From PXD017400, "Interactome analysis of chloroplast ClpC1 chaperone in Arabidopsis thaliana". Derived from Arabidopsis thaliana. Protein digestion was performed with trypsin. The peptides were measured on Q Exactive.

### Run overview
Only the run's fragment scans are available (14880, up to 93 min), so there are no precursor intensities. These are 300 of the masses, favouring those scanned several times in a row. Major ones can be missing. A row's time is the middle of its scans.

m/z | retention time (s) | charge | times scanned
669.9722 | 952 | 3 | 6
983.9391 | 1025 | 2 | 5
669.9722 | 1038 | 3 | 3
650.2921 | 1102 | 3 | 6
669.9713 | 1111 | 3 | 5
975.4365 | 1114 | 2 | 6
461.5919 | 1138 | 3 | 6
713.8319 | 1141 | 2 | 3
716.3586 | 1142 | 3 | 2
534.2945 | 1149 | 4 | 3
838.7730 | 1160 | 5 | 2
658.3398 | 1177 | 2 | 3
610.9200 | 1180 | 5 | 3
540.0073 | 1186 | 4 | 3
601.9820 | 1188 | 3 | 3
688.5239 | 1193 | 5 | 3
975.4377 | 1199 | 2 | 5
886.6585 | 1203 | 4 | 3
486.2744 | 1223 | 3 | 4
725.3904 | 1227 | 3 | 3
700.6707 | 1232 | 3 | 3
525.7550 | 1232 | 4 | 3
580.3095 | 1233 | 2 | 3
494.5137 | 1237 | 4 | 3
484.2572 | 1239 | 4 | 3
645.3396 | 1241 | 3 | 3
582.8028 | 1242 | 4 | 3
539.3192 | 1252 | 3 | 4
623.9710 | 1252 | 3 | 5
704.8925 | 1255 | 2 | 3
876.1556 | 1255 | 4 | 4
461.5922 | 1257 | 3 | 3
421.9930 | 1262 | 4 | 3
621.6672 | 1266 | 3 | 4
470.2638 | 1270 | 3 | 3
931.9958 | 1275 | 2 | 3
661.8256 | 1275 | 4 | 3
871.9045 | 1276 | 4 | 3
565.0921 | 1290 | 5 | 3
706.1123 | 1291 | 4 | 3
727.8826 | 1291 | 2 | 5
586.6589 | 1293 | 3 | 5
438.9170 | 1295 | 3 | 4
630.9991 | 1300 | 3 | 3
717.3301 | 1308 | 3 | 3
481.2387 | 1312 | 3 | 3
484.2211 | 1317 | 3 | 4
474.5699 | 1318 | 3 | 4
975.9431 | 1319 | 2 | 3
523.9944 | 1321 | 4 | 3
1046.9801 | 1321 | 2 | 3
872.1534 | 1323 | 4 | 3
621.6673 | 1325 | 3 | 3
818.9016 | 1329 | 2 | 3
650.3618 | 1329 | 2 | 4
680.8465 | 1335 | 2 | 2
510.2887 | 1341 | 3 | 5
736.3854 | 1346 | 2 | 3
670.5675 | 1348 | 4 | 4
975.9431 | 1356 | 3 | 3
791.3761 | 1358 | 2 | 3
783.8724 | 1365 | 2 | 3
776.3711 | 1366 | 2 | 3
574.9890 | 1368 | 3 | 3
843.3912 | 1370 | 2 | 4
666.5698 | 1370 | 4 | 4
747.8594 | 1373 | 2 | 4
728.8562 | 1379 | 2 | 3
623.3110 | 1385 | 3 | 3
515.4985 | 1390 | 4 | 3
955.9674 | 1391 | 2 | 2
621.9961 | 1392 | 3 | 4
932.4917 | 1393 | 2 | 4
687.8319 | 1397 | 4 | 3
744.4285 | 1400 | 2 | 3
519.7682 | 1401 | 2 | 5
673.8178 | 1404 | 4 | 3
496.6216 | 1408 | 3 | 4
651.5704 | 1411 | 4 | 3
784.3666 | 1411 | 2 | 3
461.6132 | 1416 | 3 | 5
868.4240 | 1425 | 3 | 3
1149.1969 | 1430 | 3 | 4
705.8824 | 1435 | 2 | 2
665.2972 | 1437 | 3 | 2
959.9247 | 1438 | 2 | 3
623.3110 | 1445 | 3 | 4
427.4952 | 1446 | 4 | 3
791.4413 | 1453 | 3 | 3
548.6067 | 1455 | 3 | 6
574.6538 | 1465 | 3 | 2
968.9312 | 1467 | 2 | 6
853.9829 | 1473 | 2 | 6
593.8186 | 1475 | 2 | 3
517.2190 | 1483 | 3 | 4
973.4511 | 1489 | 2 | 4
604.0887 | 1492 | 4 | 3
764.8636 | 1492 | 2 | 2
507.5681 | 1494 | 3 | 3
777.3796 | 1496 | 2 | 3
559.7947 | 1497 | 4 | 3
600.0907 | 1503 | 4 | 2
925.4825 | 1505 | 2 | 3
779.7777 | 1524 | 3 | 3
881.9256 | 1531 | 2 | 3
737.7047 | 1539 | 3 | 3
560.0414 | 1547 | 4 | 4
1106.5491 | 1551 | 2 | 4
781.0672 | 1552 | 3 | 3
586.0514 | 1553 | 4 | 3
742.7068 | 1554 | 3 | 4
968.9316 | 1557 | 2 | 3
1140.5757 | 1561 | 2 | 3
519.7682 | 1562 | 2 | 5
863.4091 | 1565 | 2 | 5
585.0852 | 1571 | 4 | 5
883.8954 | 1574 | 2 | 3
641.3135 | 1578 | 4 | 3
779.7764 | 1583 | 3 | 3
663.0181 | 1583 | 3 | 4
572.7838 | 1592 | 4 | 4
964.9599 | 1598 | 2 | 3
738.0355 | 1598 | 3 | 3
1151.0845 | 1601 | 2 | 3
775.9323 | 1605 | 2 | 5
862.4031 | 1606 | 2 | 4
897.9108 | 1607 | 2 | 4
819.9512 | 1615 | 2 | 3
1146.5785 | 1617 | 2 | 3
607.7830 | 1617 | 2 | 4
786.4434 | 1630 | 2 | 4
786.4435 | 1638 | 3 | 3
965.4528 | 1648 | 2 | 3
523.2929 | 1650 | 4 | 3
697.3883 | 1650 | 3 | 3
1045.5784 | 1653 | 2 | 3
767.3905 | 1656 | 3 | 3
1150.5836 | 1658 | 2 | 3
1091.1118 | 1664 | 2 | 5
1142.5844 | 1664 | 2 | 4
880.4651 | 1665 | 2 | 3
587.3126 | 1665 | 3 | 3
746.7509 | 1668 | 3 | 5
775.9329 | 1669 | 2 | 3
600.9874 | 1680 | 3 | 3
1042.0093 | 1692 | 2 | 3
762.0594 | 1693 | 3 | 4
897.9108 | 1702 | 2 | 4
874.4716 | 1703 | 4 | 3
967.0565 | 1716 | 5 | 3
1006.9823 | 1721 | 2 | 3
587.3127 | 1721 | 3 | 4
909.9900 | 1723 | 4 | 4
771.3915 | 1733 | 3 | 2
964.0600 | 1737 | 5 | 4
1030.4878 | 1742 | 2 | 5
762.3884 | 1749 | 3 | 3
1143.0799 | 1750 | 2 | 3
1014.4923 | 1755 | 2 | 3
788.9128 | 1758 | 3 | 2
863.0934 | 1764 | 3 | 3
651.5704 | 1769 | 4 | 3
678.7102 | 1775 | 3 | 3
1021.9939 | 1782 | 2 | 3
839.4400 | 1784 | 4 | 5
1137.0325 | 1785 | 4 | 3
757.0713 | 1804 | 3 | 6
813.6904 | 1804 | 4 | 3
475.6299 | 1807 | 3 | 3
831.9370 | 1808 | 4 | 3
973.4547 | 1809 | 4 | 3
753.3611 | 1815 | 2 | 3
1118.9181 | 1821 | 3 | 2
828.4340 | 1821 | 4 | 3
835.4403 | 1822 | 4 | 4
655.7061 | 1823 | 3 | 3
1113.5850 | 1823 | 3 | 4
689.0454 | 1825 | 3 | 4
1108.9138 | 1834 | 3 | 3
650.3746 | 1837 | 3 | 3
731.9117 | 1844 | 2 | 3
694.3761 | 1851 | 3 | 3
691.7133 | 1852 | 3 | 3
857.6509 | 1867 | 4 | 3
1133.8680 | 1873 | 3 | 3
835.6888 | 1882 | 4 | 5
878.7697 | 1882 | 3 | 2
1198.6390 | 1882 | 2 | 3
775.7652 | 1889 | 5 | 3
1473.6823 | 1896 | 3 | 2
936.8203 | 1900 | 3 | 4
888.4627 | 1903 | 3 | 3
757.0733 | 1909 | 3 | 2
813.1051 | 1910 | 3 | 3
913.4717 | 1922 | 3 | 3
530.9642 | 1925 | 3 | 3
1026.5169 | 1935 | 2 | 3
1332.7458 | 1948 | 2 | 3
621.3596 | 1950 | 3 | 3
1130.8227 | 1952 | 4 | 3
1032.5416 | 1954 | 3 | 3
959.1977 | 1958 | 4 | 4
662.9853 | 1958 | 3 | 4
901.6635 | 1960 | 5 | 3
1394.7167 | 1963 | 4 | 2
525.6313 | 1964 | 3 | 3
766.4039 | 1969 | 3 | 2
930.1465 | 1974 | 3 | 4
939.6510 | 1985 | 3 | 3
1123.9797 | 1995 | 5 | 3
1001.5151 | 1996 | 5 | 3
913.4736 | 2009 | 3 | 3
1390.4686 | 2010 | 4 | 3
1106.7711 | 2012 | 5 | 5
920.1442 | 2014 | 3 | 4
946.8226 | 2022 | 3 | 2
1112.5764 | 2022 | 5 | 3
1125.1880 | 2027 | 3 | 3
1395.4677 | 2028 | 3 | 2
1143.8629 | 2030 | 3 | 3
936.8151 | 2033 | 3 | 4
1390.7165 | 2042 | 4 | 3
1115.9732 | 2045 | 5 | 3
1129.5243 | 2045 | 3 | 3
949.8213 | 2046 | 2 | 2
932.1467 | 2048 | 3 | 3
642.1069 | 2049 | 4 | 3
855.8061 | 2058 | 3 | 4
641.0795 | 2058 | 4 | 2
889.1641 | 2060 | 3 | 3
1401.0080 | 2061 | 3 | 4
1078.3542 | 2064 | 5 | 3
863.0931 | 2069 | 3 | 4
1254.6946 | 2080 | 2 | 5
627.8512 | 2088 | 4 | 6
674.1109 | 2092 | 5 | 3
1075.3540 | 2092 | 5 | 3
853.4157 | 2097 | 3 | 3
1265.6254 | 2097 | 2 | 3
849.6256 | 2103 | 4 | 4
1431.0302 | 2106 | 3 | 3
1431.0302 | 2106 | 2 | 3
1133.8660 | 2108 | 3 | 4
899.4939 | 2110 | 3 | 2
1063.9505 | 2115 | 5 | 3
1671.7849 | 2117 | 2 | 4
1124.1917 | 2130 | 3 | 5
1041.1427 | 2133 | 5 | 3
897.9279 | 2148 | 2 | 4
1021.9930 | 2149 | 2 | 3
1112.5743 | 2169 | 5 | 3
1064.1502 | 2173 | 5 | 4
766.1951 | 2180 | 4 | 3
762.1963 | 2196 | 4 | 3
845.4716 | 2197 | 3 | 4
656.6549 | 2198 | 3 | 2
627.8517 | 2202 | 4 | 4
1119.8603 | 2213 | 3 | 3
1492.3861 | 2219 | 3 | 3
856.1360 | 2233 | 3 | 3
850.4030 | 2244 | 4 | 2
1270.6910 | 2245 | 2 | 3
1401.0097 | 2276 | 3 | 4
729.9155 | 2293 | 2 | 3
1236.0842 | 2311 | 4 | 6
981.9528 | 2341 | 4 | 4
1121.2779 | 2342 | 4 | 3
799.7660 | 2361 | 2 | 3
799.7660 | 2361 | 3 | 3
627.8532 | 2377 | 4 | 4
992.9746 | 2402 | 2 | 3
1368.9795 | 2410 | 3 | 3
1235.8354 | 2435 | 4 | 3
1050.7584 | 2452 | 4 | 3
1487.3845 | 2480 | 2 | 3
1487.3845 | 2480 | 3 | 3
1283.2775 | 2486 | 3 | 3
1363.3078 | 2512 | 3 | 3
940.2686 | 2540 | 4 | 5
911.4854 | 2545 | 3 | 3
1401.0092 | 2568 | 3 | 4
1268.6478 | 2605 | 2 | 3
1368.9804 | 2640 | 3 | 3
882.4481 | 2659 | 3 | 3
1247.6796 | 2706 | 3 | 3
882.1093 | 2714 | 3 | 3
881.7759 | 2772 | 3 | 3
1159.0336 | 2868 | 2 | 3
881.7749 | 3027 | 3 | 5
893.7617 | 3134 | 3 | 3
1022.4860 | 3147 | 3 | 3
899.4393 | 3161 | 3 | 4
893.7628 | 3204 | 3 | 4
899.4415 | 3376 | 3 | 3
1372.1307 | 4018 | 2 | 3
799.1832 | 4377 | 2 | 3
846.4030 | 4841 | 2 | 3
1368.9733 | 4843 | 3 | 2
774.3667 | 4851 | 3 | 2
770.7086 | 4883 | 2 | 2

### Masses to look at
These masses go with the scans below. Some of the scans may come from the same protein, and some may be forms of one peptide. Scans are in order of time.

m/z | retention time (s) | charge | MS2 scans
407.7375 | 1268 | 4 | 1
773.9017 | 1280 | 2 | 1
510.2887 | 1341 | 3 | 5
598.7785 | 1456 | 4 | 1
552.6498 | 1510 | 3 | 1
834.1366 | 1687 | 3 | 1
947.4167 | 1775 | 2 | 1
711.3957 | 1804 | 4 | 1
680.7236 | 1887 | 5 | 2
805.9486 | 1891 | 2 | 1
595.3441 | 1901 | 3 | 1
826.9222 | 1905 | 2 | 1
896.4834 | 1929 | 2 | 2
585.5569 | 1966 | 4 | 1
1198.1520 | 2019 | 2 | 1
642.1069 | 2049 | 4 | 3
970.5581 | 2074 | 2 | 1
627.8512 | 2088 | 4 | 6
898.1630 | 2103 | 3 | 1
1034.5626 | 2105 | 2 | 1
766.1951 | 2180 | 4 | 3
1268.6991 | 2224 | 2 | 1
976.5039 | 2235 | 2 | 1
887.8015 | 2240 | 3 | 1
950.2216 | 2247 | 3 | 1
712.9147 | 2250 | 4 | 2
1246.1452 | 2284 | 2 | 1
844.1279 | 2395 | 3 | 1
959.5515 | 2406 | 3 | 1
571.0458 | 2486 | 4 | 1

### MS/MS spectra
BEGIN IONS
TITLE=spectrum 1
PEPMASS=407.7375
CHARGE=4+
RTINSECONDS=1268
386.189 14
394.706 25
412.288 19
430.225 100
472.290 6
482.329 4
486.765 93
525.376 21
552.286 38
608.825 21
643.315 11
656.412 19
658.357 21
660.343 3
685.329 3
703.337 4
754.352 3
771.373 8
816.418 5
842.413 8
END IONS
Peak identities:
y6-NH3++ 386.189
y6++ 394.706
b4 412.288
y7++ 430.225
y8++ 486.765
b5 525.376
y9++ 552.286
y10++ 608.825
y5-NH3 643.315
b6 656.412
y11++ 658.357
y5 660.343
y6-NH3 771.373
y7-NH3 842.413
ID: AIKVIMLAQEEARR (99%)
Protein: Chaperone protein ClpC1, chloroplastic (CLPC1, Q9FI56)

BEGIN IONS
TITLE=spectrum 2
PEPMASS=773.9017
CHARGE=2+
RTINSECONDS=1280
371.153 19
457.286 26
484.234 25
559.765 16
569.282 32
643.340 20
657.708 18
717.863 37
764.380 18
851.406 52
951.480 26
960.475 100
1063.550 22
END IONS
Peak identities:
internal PSGE 371.153
b5 484.234
y8 764.380
y9 851.406
y11 1063.550
ID: LPSGELVSGSSDASLK (60%); or other (40%)
Protein: hypothetical protein (AT9943_LOCUS11431, A0A7G2EML3), if the peptide is right

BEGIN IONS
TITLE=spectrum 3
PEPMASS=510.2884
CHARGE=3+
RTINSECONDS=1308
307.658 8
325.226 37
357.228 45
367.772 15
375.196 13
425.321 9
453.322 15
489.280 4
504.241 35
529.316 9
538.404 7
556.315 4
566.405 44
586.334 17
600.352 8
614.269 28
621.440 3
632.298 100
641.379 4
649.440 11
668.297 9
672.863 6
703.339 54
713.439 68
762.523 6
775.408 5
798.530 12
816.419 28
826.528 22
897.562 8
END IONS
Peak identities:
b6++ 357.228
y3 375.196
y4 504.241
internal K(+57.02)VIM 529.316
y5 632.298
y11++ 672.863
y6 703.339
b6 713.439
a7 798.530
y7 816.419
b7 826.528
b8 897.562
ID: AIK(+57.02)VIMLAQEEAR (60%); or AIKVIM(+57.02)LAQEEAR (10%); or other (30%)
Same sequence; the site is what is uncertain.
Protein: Chaperone protein ClpC1, chloroplastic (CLPC1, Q9FI56), if the peptide is right

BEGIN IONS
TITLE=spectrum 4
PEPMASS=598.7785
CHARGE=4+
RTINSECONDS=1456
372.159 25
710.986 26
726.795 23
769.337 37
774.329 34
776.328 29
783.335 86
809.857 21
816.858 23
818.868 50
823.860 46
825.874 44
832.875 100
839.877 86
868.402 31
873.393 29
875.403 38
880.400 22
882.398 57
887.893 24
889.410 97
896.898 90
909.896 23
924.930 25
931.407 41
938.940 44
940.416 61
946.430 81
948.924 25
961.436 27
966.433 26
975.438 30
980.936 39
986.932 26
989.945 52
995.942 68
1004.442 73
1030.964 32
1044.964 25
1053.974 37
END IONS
Peak identities: no ion series assigned
ID: unidentified

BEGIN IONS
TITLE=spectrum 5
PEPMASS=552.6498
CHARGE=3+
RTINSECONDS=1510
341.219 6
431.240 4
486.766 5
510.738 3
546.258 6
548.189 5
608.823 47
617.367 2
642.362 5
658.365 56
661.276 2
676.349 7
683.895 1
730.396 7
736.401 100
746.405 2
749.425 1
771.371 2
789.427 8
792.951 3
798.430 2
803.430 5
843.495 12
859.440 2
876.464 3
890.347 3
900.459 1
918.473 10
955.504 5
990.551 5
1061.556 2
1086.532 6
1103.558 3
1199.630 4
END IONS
Against scan 1, the neutral mass is about 28.01 Da heavier. The peaks in common include scan 1's y8++, y10++ and y11++.
Peak identities:
b3 341.219
y8++ 486.766
y10++ 608.823
y11++ 658.365
y12++ 736.401
y6-NH3 771.371
y13++ 792.951
y7 859.440
y8-NH3 955.504
y9-NH3 1086.532
y9 1103.558
y10-NH3 1199.630
ID: AIK(+27.99)VIMLAQEEARR (90%)
Protein: Chaperone protein ClpC1, chloroplastic (CLPC1, Q9FI56)

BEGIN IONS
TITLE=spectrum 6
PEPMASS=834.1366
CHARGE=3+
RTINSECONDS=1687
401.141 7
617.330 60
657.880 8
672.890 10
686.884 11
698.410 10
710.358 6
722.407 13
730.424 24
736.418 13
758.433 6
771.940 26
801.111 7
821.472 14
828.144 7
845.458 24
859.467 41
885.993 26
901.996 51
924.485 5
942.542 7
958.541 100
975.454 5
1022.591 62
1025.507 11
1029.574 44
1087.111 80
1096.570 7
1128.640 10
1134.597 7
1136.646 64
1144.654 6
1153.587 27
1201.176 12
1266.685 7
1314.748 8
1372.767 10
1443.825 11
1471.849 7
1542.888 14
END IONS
Peak identities:
b13++ 686.884
b6 698.410
y6 730.424
b14++ 736.418
b15++ 771.940
y22+++ 801.111
b16++ 821.472
p-H2O+++ 828.144
y16++ 845.458
y7 859.467
b17++ 885.993
y17++ 901.996
b18++ 942.542
y8 958.541
y19++ 1022.591
y9 1029.574
y20++ 1087.111
y10 1128.640
y21++ 1136.646
y22++ 1201.176
b13 1372.767
a14 1443.825
b14 1471.849
b15 1542.888
ID: VEVEKIIGRGSGFVAVEIPFTPR (99%)
Protein: Chaperone protein ClpC1, chloroplastic (CLPC1, Q9FI56) (or a close relative)

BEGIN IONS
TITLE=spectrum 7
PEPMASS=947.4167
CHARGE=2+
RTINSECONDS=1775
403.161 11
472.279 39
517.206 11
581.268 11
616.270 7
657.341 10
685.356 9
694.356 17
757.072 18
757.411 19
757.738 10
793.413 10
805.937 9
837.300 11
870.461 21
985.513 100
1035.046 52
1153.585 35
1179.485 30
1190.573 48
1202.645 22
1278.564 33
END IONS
Peak identities: no ion series assigned
ID: no reliable match

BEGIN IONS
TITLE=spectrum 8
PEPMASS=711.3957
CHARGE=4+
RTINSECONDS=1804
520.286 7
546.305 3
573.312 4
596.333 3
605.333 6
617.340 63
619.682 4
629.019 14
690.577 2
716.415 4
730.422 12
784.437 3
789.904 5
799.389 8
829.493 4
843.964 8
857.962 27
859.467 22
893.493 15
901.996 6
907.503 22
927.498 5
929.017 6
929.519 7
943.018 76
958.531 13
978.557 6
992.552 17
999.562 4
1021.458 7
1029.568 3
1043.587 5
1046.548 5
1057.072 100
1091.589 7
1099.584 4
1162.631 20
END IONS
Relative to scan 6, the neutral mass is about 342.17 Da heavier. Shared peaks include that scan's y6, y7, y8, y9 and y17++. Shifted by that mass, divided by the ion's charge: scan 6's b13++ to 857.962 (b16++ here), b14++ to 907.503 (b17++ here), b15++ to 943.018 (b18++ here), b16++ to 992.552 (b19++ here), b17++ to 1057.072 (b20++ here).
Peak identities:
y4 520.286
b17+++ 605.333
y5 617.340
b18+++ 629.019
y6 730.422
b15++ 784.437
b7 799.389
b16++ 857.962
y7 859.467
y17-NH3++ 893.493
y17++ 901.996
b17++ 907.503
b8 927.498
b18++ 943.018
y8 958.531
b19++ 992.552
y9 1029.568
b20++ 1057.072
ID: DARVEVEKIIGRGSGFVAVEIPFTPR (90%)
Protein: Chaperone protein ClpC1, chloroplastic (CLPC1, Q9FI56)

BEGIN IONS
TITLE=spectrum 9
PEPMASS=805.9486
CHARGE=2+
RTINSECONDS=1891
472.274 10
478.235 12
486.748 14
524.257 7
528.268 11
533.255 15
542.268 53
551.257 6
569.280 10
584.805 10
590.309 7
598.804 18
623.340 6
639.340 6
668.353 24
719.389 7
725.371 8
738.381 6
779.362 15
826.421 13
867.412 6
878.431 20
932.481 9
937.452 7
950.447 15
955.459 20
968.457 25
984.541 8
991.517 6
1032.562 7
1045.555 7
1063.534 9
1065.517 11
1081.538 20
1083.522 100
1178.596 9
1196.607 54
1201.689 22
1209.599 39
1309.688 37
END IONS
Peak identities:
b9++ 478.235
b10-H2O++ 533.255
b10++ 542.268
b5 569.280
b11++ 598.804
b6 668.353
b7 725.371
b8 826.421
b9-H2O 937.452
b9 955.459
b10-H2O 1065.517
b10 1083.522
b11-H2O 1178.596
b11 1196.607
b12 1309.688
ID: LGHNFVGTEQILLGL (99%)
Protein: Chaperone protein ClpC1, chloroplastic (CLPC1, Q9FI56) (or a close relative)

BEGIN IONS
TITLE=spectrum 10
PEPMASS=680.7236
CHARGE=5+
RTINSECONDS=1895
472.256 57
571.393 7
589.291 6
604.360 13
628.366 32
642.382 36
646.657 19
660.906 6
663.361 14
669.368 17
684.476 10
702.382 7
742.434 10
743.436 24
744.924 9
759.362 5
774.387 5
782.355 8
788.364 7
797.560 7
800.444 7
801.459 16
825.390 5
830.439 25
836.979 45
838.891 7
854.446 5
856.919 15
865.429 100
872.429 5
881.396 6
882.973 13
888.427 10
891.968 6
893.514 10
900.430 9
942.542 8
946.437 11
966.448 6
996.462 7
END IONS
Peak identities: no ion series assigned
ID: unknown

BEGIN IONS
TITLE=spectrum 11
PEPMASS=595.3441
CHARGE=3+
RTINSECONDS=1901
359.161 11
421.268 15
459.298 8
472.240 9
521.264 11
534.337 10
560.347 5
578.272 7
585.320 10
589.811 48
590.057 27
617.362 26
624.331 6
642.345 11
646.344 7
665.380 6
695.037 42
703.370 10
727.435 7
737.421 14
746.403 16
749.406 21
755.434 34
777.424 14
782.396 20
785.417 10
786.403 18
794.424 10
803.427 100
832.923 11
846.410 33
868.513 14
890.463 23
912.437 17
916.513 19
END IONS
Peak identities:
b3 359.161
y5 459.298
b4 472.240
y6 560.347
b5 585.320
y7 617.362
a7 727.435
b7-H2O 737.421
y8 746.403
b7 755.434
y9-H2O 785.417
y9-NH3 786.403
y9 803.427
b8 868.513
y10 916.513
ID: TEQILLGLIGEGTGIAAK (98%)
Protein: Chaperone protein ClpC1, chloroplastic (CLPC1, Q9FI56) (or a close relative)

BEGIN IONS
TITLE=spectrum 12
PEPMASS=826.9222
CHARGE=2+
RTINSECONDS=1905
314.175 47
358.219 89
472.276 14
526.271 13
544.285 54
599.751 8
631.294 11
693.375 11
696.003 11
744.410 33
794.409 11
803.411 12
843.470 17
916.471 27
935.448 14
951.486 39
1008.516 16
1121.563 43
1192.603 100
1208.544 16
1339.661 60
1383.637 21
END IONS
Peak identities:
b3 314.175
y4 544.285
y6 744.410
y7 843.470
y9 1121.563
y10 1192.603
y11 1339.661
ID: AELFADYVSIWPNK (90%)
Protein: Alpha-glucan phosphorylase 2, cytosolic (PHS2, Q9SD76)

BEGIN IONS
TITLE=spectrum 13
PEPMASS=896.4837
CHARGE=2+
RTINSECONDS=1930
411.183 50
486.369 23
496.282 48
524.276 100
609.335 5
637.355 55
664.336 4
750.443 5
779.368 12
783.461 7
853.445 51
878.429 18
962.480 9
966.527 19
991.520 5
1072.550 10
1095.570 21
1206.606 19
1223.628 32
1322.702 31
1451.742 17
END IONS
Peak identities:
y7 853.445
y8 966.527
y9 1095.570
y10-NH3 1206.606
y10 1223.628
y11 1322.702
y12 1451.742
ID: LGVAEVQELPFFDTVK (90%)
Protein: Glycine dehydrogenase (decarboxylating) 1, mitochondrial (GLDP1, Q94B78)

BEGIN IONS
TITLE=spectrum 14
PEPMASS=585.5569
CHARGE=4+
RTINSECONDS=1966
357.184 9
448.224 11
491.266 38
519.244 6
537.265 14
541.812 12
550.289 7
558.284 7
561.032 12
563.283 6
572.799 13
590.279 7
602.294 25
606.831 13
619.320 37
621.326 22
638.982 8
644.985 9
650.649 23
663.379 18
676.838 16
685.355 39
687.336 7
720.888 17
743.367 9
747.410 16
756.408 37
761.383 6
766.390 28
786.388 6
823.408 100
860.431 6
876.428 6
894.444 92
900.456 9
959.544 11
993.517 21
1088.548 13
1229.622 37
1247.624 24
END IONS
Peak identities:
b4 448.224
y4 491.266
y5-NH3 602.294
y5 619.320
y6 766.390
b7-H2O 786.388
y7 823.408
y8-H2O 876.428
y8 894.444
b8-NH3 900.456
y9 993.517
b20-NH3++ 1088.548
b11-H2O 1229.622
b11 1247.624
ID: GVQYLNEIKDSVVAGFQWASK (90%)
Protein: Elongation factor 2 (LOS1, Q9ASR1)

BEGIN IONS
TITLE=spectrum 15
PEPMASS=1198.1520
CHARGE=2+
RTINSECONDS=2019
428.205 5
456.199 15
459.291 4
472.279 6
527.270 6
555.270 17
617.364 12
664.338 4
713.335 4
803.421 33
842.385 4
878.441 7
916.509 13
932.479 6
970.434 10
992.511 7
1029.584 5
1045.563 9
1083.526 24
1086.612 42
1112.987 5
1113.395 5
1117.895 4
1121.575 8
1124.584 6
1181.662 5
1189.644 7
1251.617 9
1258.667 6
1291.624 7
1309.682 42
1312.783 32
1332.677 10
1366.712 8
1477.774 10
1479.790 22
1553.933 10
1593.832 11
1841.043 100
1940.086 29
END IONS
Against scan 11, this peptide measures about 611.28 Da heavier. The peaks in common include that scan's y5, y7, y9 and y10. Moved by the same mass: that scan's b3 to 970.434 (b9 here), b4 to 1083.526 (b10 here), b7 to 1366.712 (b13 here), b8 to 1479.790 (b14 here).
Peak identities:
a4 428.205
b4 456.199
y5 459.291
a5 527.270
b5 555.270
y7 617.364
b7 713.335
y9 803.421
b8 842.385
y10 916.509
b9 970.434
y11 1029.584
b21-NH3++ 1045.563
b10 1083.526
y12 1086.612
p-NH3++ 1189.644
b12 1309.682
y14 1312.783
b13 1366.712
b14 1479.790
y16 1553.933
y19 1841.043
y20 1940.086
ID: GHNFVGTEQILLGLIGEGTGIAAK (99%)
Protein: Chaperone protein ClpC1, chloroplastic (CLPC1, Q9FI56) (or a close relative)

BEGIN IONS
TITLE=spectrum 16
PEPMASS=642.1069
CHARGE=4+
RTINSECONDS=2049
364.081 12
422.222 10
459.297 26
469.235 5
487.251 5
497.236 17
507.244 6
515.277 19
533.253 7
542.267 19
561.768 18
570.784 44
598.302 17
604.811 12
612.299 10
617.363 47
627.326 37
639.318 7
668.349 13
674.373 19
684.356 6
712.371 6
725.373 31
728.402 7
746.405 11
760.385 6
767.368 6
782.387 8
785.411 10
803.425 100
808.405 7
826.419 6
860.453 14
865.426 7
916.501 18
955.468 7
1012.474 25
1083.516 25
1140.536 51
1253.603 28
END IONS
Relative to scan 15, this peptide measures about 170.11 Da heavier. Recurring here: scan 15's y5, y7, y9 and y10. Moved by the same mass: scan 15's b5 to 725.373 (b7 here), b8 to 1012.474 (b9 here), b9 to 1140.536 (b10 here).
Peak identities:
b4 422.222
y5 459.297
b10-H2O++ 561.768
b10++ 570.784
y7 617.363
b11++ 627.326
b6 668.349
b7 725.373
y8-H2O 728.402
y8 746.405
b14-NH3++ 760.385
y9-H2O 785.411
y9 803.425
b8-H2O 808.405
b8 826.419
y10 916.501
b9 1012.474
b10 1140.536
b11 1253.603
ID: LGHNFVGTE(+57.02)QILLGLIGEGTGIAAK (60%); or other (40%)
Protein: Chaperone protein ClpC1, chloroplastic (CLPC1, Q9FI56) (or a close relative), if the peptide is right

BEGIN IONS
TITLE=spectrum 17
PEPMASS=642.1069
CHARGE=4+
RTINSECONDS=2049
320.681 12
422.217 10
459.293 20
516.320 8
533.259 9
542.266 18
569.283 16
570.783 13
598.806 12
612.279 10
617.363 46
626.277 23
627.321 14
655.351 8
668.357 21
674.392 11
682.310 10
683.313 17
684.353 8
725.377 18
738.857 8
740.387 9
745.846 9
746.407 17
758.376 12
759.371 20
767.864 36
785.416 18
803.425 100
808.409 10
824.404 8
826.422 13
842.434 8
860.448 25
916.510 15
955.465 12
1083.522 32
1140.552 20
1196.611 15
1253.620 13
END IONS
Peak identities: no ion series assigned
ID: not identified

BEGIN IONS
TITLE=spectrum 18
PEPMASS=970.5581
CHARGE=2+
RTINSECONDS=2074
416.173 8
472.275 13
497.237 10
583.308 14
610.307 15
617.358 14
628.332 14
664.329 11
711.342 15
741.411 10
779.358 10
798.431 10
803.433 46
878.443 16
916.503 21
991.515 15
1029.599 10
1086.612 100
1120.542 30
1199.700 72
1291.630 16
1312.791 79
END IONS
Compared with scan 11, this peptide measures about 156.09 Da heavier. The peaks in common include scan 11's y7, y9 and y10. Moved by the same mass: that scan's b4 to 628.332 (b6 here), b5 to 741.411 (b7 here).
Peak identities:
b5-H2O 497.237
y7 617.358
b6 628.332
b7 741.411
y9 803.433
y10 916.503
y11 1029.599
y12 1086.612
y13 1199.700
y14 1312.791
ID: VGTEQILLGLIGEGTGIAAK (90%)
Protein: Chaperone protein ClpC1, chloroplastic (CLPC1, Q9FI56) (or a close relative)

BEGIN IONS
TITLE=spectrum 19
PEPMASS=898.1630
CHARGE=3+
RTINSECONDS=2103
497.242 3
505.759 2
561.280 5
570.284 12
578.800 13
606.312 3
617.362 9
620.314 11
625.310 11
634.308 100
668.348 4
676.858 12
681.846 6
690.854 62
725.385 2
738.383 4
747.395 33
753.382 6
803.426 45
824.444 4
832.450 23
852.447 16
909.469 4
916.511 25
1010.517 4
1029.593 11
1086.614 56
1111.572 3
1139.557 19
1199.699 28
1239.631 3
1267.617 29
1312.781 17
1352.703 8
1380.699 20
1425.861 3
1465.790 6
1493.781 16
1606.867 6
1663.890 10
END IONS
Relative to scan 15, this peptide measures about 297.18 Da heavier. Recurring here: scan 15's y7, y9, y10, y11, y12 and y14. Shifted by that mass: that scan's b4 to 753.382 (b6 here), b5 to 852.447 (b7 here), b7 to 1010.517 (b9 here), b8 to 1139.557 (b10 here), b9 to 1267.617 (b11 here).
Peak identities:
b9++ 505.759
b10-H2O++ 561.280
b10++ 570.284
b5 606.312
y7 617.362
b11-H2O++ 625.310
b11++ 634.308
b12-H2O++ 681.846
b12++ 690.854
a6 725.385
b13++ 747.395
b6 753.382
y9 803.426
b15++ 832.450
b7 852.447
b8 909.469
y10 916.511
b9 1010.517
y11 1029.593
y12 1086.614
b10 1139.557
y13 1199.699
b11 1267.617
y14 1312.781
a12 1352.703
b12 1380.699
y15 1425.861
a13 1465.790
b13 1493.781
b14 1606.867
b15 1663.890
ID: (+27.99)-RLGHNFVGTEQILLGLIGEGTGIAAK (80%); or other (20%)
Protein: Chaperone protein ClpC1, chloroplastic (CLPC1, Q9FI56) (or a close relative), if the peptide is right

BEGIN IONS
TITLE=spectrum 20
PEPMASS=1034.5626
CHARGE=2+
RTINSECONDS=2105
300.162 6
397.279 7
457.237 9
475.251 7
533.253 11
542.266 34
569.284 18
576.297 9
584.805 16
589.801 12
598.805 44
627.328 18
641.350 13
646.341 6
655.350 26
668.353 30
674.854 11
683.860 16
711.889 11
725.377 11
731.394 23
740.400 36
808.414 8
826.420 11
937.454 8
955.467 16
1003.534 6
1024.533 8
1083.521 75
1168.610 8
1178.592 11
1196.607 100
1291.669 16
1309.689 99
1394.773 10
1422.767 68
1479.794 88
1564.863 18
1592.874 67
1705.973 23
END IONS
Relative to scan 9, this peptide measures about 457.23 Da heavier. Recurring here: scan 9's b7, b8, b9, b10, b10++, b11, b11++ and b12.
Peak identities:
internal ILLG 397.279
b10-H2O++ 533.253
b10++ 542.266
b5 569.284
b11-H2O++ 589.801
b11++ 598.805
y7 646.341
b12++ 655.350
b6 668.353
b13++ 711.889
b7 725.377
b14-H2O++ 731.394
b14++ 740.400
b8-H2O 808.414
b8 826.420
b9-H2O 937.454
b9 955.467
b10 1083.521
a11 1168.610
b11-H2O 1178.592
b11 1196.607
b12-H2O 1291.669
b12 1309.689
a13 1394.773
b13 1422.767
b14 1479.794
b15 1592.874
b16 1705.973
ID: LGHNFVGTEQILLGLIGEGT (90%)
Protein: Chaperone protein ClpC1, chloroplastic (CLPC1, Q9FI56) (or a close relative)

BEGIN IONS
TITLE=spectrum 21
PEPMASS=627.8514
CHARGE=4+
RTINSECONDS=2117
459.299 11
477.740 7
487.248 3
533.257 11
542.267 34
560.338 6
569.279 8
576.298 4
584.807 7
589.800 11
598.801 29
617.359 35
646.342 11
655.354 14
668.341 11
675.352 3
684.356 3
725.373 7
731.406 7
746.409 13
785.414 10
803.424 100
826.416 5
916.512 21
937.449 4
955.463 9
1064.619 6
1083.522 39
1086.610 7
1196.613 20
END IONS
Against scan 15, the neutral mass is about 113.09 Da heavier. The peaks in common include that scan's y5, y7, y9, y10 and y12. Moved by the same mass: that scan's b4 to 569.279 (b5 here), b5 to 668.341 (b6 here), b7 to 826.416 (b8 here), b8 to 955.463 (b9 here), b9 to 1083.522 (b10 here).
Peak identities:
y5 459.299
b10-H2O++ 533.257
b10++ 542.267
y6 560.338
b5 569.279
b11-H2O++ 589.800
b11++ 598.801
y7 617.359
b12-H2O++ 646.342
b12++ 655.354
b6 668.341
b7 725.373
b14-H2O++ 731.406
y8 746.409
y9-H2O 785.414
y9 803.424
b8 826.416
y10 916.512
b9-H2O 937.449
b9 955.463
b10 1083.522
y12 1086.610
b11 1196.613
ID: LGHNFVGTEQILLGLIGEGTGIAAK (99%)
Protein: Chaperone protein ClpC1, chloroplastic (CLPC1, Q9FI56) (or a close relative)

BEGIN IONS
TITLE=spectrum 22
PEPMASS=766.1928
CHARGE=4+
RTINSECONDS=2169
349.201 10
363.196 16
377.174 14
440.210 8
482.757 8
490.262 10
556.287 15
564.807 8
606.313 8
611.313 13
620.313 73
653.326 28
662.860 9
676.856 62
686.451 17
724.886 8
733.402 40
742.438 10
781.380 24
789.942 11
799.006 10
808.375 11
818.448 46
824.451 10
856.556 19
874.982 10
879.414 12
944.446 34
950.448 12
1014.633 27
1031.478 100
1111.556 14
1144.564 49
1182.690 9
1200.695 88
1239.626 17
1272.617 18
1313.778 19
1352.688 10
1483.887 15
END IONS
Peak identities:
b6++ 363.196
b9-H2O++ 482.757
b10++ 556.287
b11-H2O++ 611.313
b11++ 620.313
b12++ 676.856
y6 686.451
b13-NH3++ 724.886
b13++ 733.402
y15++ 742.438
b14++ 789.942
b15++ 818.448
b7 824.451
y8 856.556
b16++ 874.982
y10 1014.633
b10 1111.556
y12-H2O 1182.690
y12 1200.695
b11 1239.626
y13 1313.778
b12 1352.688
y15 1483.887
ID: RLGHNFVGTEQILLGLIGEGTGIAAK(+57.02)VLK (35%); or other (65%)
Protein: Chaperone protein ClpC1, chloroplastic (CLPC1, Q9FI56) (or a close relative), if the peptide is right

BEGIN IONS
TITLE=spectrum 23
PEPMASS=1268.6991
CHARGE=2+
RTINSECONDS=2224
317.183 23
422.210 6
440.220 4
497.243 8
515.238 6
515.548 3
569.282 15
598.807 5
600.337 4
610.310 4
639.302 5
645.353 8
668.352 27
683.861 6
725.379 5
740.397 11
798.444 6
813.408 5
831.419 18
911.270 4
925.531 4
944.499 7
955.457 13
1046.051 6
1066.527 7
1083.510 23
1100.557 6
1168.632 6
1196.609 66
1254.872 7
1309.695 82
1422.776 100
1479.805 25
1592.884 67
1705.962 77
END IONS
Peak identities:
b4 422.210
b5 569.282
y7 645.353
b6 668.352
b7 725.379
b14++ 740.397
y9-H2O 813.408
y9 831.419
y10 944.499
b9 955.457
b10 1083.510
b11 1196.609
b12 1309.695
b13 1422.776
b14 1479.805
b15 1592.884
b16 1705.962
ID: LGHNFVGTEQILLGLIGEGT(+27.99)GIAAK (50%); or other (50%)
Protein: Chaperone protein ClpC1, chloroplastic (CLPC1, Q9FI56) (or a close relative), if the peptide is right

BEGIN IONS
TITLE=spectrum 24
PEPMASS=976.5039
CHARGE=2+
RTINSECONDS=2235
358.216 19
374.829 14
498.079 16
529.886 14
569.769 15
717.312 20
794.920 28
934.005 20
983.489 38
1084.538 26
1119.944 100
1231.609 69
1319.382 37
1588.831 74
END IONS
Peak identities:
y13++ 794.920
y8 983.489
y9 1084.538
y10 1231.609
y13 1588.831
ID: YSIPLFFTTQGFDIFR (90%)
Protein: DNA-directed RNA polymerase subunit beta' (rpoC1, P56763)

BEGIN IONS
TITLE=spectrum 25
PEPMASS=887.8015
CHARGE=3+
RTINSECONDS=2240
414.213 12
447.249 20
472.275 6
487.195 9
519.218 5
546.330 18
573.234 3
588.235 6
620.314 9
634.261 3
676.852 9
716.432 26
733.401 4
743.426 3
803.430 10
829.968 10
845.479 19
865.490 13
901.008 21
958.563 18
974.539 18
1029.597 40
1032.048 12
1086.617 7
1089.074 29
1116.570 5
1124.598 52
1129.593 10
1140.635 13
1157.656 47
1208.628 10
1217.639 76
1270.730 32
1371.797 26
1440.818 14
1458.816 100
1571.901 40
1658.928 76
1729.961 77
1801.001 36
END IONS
Peak identities:
b3 414.213
y4 447.249
internal WAND 487.195
y5 546.330
y7 716.432
y16++ 829.968
y8 845.479
y17++ 865.490
y18++ 901.008
y9 958.563
y19++ 974.539
y10 1029.597
y20++ 1032.048
y21++ 1089.074
y22++ 1124.598
y11-NH3 1140.635
y11 1157.656
y23-H2O++ 1208.628
y23++ 1217.639
y12 1270.730
y13 1371.797
y14-H2O 1440.818
y14 1458.816
y15 1571.901
y16 1658.928
y17 1729.961
y18 1801.001
ID: NIWANDFAASLSTLQALEGIVGKDK (99%)
Protein: 5-methyltetrahydropteroyltriglutamate--homocysteine methyltransferase 1 (MS1, O50008)

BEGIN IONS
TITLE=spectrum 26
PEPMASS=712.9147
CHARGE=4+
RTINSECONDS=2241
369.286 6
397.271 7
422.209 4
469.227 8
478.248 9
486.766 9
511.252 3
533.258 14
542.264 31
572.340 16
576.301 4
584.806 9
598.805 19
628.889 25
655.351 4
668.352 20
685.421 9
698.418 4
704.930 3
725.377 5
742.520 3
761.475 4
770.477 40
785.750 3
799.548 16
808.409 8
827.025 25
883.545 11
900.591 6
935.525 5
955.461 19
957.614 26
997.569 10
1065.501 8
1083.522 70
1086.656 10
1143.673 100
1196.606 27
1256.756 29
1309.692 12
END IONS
Compared with scan 21, this peptide measures about 340.25 Da heavier. Recurring here: scan 21's b6, b7, b9, b10, b10++, b11, b11++ and b12++. Moved by the same mass: that scan's y5 to 799.548 (y8 here), y6 to 900.591 (y9 here), y7 to 957.614 (y10 here), y8 to 1086.656 (y11 here), y9 to 1143.673 (y12 here).
Peak identities:
b4 422.209
b9-H2O++ 469.227
b10-H2O++ 533.258
b10++ 542.264
y12++ 572.340
b11++ 598.805
y13++ 628.889
b12++ 655.351
b6 668.352
y14++ 685.421
y15-H2O++ 704.930
b7 725.377
y7 742.520
y16-H2O++ 761.475
y16++ 770.477
y8 799.548
b8-H2O 808.409
y17++ 827.025
y18++ 883.545
y9 900.591
b9 955.461
y10 957.614
b10-H2O 1065.501
b10 1083.522
y11 1086.656
y12 1143.673
b11 1196.606
y13 1256.756
b12 1309.692
ID: LGHNFVGTEQILLGLIGEGTGIAAKVLK (99%)
Protein: Chaperone protein ClpC1, chloroplastic (CLPC1, Q9FI56) (or a close relative)

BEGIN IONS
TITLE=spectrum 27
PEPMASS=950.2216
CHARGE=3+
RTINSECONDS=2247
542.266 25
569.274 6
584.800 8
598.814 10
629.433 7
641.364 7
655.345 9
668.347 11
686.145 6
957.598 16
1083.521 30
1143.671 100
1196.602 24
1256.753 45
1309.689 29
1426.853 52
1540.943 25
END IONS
Same neutral mass as scan 26, in a different charge state and at about the same time. Shared peaks include scan 26's b10++, b11, b11++, b12, b12++, y10, y12 and y13.
Peak identities:
b10++ 542.266
b5 569.274
b11++ 598.814
y6 629.433
b12++ 655.345
b6 668.347
y10 957.598
b10 1083.521
y12 1143.671
b11 1196.602
y13 1256.753
b12 1309.689
y15 1426.853
ID: LGHNFVGTEQILLGLIGEGTGIAAKVLK (90%)
Protein: Chaperone protein ClpC1, chloroplastic (CLPC1, Q9FI56) (or a close relative)

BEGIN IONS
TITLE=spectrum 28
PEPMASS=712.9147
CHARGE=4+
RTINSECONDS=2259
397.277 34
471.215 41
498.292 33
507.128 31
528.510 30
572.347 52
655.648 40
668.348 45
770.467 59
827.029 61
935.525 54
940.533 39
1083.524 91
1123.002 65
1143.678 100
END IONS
Same precursor as scan 26 and at about the same time. Recurring here: scan 26's b6, b10, y12, y12++, y16++ and y17++.
Peak identities:
y12++ 572.347
b6 668.348
y16++ 770.467
y17++ 827.029
b10 1083.524
y12 1143.678
ID: LGHNFVGTEQILLGLIGEGTGIAAKVLK (60%); or other (40%)
Protein: Chaperone protein ClpC1, chloroplastic (CLPC1, Q9FI56) (or a close relative), if the peptide is right

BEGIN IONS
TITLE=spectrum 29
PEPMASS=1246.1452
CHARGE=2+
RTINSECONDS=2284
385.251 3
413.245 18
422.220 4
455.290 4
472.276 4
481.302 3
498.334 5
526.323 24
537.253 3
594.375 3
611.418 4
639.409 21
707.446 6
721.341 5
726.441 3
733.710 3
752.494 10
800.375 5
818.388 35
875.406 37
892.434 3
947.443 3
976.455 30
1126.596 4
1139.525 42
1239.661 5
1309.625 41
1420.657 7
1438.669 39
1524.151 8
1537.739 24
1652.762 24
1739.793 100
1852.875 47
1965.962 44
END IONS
Peak identities:
b4 413.245
y4 422.220
b5 526.323
y5 537.253
b6 639.409
y7 721.341
b7 752.494
y8-H2O 800.375
y8 818.388
y9 875.406
y10 976.455
y11 1139.525
y13 1309.625
y14-H2O 1420.657
y14 1438.669
y15 1537.739
y16 1652.762
y17 1739.793
y18 1852.875
y19 1965.962
ID: ADLLILLSDVEGLYTGPPSDSTSK (99%)
Protein: Delta-1-pyrroline-5-carboxylate synthase B (P5CSB, P54888)

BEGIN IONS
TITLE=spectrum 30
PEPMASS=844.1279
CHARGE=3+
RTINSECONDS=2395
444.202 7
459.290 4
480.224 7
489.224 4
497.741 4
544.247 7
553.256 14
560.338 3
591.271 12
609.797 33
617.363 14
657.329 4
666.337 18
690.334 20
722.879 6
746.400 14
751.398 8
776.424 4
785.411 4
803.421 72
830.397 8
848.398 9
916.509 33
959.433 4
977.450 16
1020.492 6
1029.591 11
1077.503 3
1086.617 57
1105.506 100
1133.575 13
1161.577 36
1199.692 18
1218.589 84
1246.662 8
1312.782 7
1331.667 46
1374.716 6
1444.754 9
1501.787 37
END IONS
Peak identities: no ion series assigned
ID: no confident match

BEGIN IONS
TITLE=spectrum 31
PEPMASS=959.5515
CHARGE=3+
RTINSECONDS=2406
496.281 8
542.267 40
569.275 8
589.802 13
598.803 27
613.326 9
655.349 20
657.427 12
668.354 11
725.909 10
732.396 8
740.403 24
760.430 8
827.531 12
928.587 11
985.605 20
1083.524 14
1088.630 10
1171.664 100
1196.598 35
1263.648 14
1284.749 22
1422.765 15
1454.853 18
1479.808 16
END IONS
Peak identities:
b10++ 542.267
b5 569.275
b11-H2O++ 589.802
b11++ 598.803
b12++ 655.349
y6 657.427
b6 668.354
b14++ 740.403
y8 827.531
y9 928.587
y10 985.605
b10 1083.524
y12 1171.664
b11 1196.598
y13 1284.749
b13 1422.765
y15 1454.853
b14 1479.808
ID: LGHNFVGTEQILLGLIGEGTGIAAK(+27.99)VLK (40%); or other (60%)
Protein: Chaperone protein ClpC1, chloroplastic (CLPC1, Q9FI56) (or a close relative), if the peptide is right

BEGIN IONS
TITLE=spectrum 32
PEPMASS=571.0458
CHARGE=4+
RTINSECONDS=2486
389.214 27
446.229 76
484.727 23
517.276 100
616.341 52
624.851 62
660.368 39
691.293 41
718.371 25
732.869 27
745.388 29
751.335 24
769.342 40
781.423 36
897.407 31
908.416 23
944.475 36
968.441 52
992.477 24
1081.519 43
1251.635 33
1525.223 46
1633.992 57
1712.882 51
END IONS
Peak identities:
y3 389.214
y4 446.229
y9++ 484.727
y5 517.276
y6 616.341
b7 718.371
y15++ 732.869
y7-H2O 751.335
y7 769.342
y8 897.407
y9 968.441
y10 1081.519
y12 1251.635
ID: STLTDSLVAAAGIIAQEVAGDVR with an aluminium ion in place of three protons (+23.958 Da) (unlocalised) (90%)
Protein: Elongation factor 2 (LOS1, Q9ASR1)

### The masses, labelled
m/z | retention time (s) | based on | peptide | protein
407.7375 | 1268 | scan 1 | AIKVIMLAQEEARR | CLPC1
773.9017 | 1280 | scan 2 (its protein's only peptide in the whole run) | LPSGELVSGSSDASLK (uncertain) | hypothetical protein (A0A7G2EML3), if the peptide is right (rests on one peptide)
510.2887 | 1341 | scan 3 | AIK(+57.02)VIMLAQEEAR (uncertain) | CLPC1, if the peptide is right
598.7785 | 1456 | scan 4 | unlabelled | -
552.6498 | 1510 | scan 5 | AIK(+27.99)VIMLAQEEARR | CLPC1
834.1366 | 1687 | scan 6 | VEVEKIIGRGSGFVAVEIPFTPR | CLPC1 (or a close relative)
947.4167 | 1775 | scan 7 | unlabelled | -
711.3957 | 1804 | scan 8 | DARVEVEKIIGRGSGFVAVEIPFTPR | CLPC1
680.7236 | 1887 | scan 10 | unlabelled | -
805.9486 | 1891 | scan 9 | LGHNFVGTEQILLGL | CLPC1 (or a close relative)
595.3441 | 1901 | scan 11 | TEQILLGLIGEGTGIAAK | CLPC1 (or a close relative)
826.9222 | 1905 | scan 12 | AELFADYVSIWPNK | PHS2
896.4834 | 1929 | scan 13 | LGVAEVQELPFFDTVK | GLDP1
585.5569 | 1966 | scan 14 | GVQYLNEIKDSVVAGFQWASK | LOS1
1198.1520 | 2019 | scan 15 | GHNFVGTEQILLGLIGEGTGIAAK | CLPC1 (or a close relative)
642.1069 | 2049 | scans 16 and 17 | LGHNFVGTE(+57.02)QILLGLIGEGTGIAAK (uncertain) | CLPC1 (or a close relative), if the peptide is right
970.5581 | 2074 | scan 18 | VGTEQILLGLIGEGTGIAAK | CLPC1 (or a close relative)
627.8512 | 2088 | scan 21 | LGHNFVGTEQILLGLIGEGTGIAAK | CLPC1 (or a close relative)
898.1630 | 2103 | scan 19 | (+27.99)-RLGHNFVGTEQILLGLIGEGTGIAAK (uncertain) | CLPC1 (or a close relative), if the peptide is right
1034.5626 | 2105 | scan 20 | LGHNFVGTEQILLGLIGEGT | CLPC1 (or a close relative)
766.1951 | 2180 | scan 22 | RLGHNFVGTEQILLGLIGEGTGIAAK(+57.02)VLK (only a guess) | CLPC1 (or a close relative), if the peptide is right
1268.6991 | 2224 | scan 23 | LGHNFVGTEQILLGLIGEGT(+27.99)GIAAK (only a guess) | CLPC1 (or a close relative), if the peptide is right
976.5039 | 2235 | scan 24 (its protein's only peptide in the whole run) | YSIPLFFTTQGFDIFR | rpoC1 (rests on one peptide)
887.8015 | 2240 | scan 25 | NIWANDFAASLSTLQALEGIVGKDK | MS1
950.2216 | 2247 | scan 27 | LGHNFVGTEQILLGLIGEGTGIAAKVLK | CLPC1 (or a close relative)
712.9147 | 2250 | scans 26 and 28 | LGHNFVGTEQILLGLIGEGTGIAAKVLK | CLPC1 (or a close relative)
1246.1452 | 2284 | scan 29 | ADLLILLSDVEGLYTGPPSDSTSK | P5CSB
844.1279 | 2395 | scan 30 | unlabelled | -
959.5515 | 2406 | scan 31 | LGHNFVGTEQILLGLIGEGTGIAAK(+27.99)VLK (only a guess) | CLPC1 (or a close relative), if the peptide is right
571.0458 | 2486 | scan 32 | STLTDSLVAAAGIIAQEVAGDVR plus an aluminium ion in place of three protons (+23.958 Da), site not determined | LOS1

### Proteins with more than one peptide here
- Scans 1, 5, 6, 8, 9, 11, 15, 18, 20, 21, 26 and 27: 10 peptides of Chaperone protein ClpC1, chloroplastic (CLPC1, Q9FI56). These scans cover residues 102-143 and 151-176 of its 929 residues. 8 of the peptides could also come from a close relative. Scans 3, 16, 19, 22, 23, 28 and 31 may belong here too.
- Scans 14 and 32: 2 peptides of Elongation factor 2 (LOS1, Q9ASR1). These scans cover residues 33-55 and 653-673 of its 843 residues.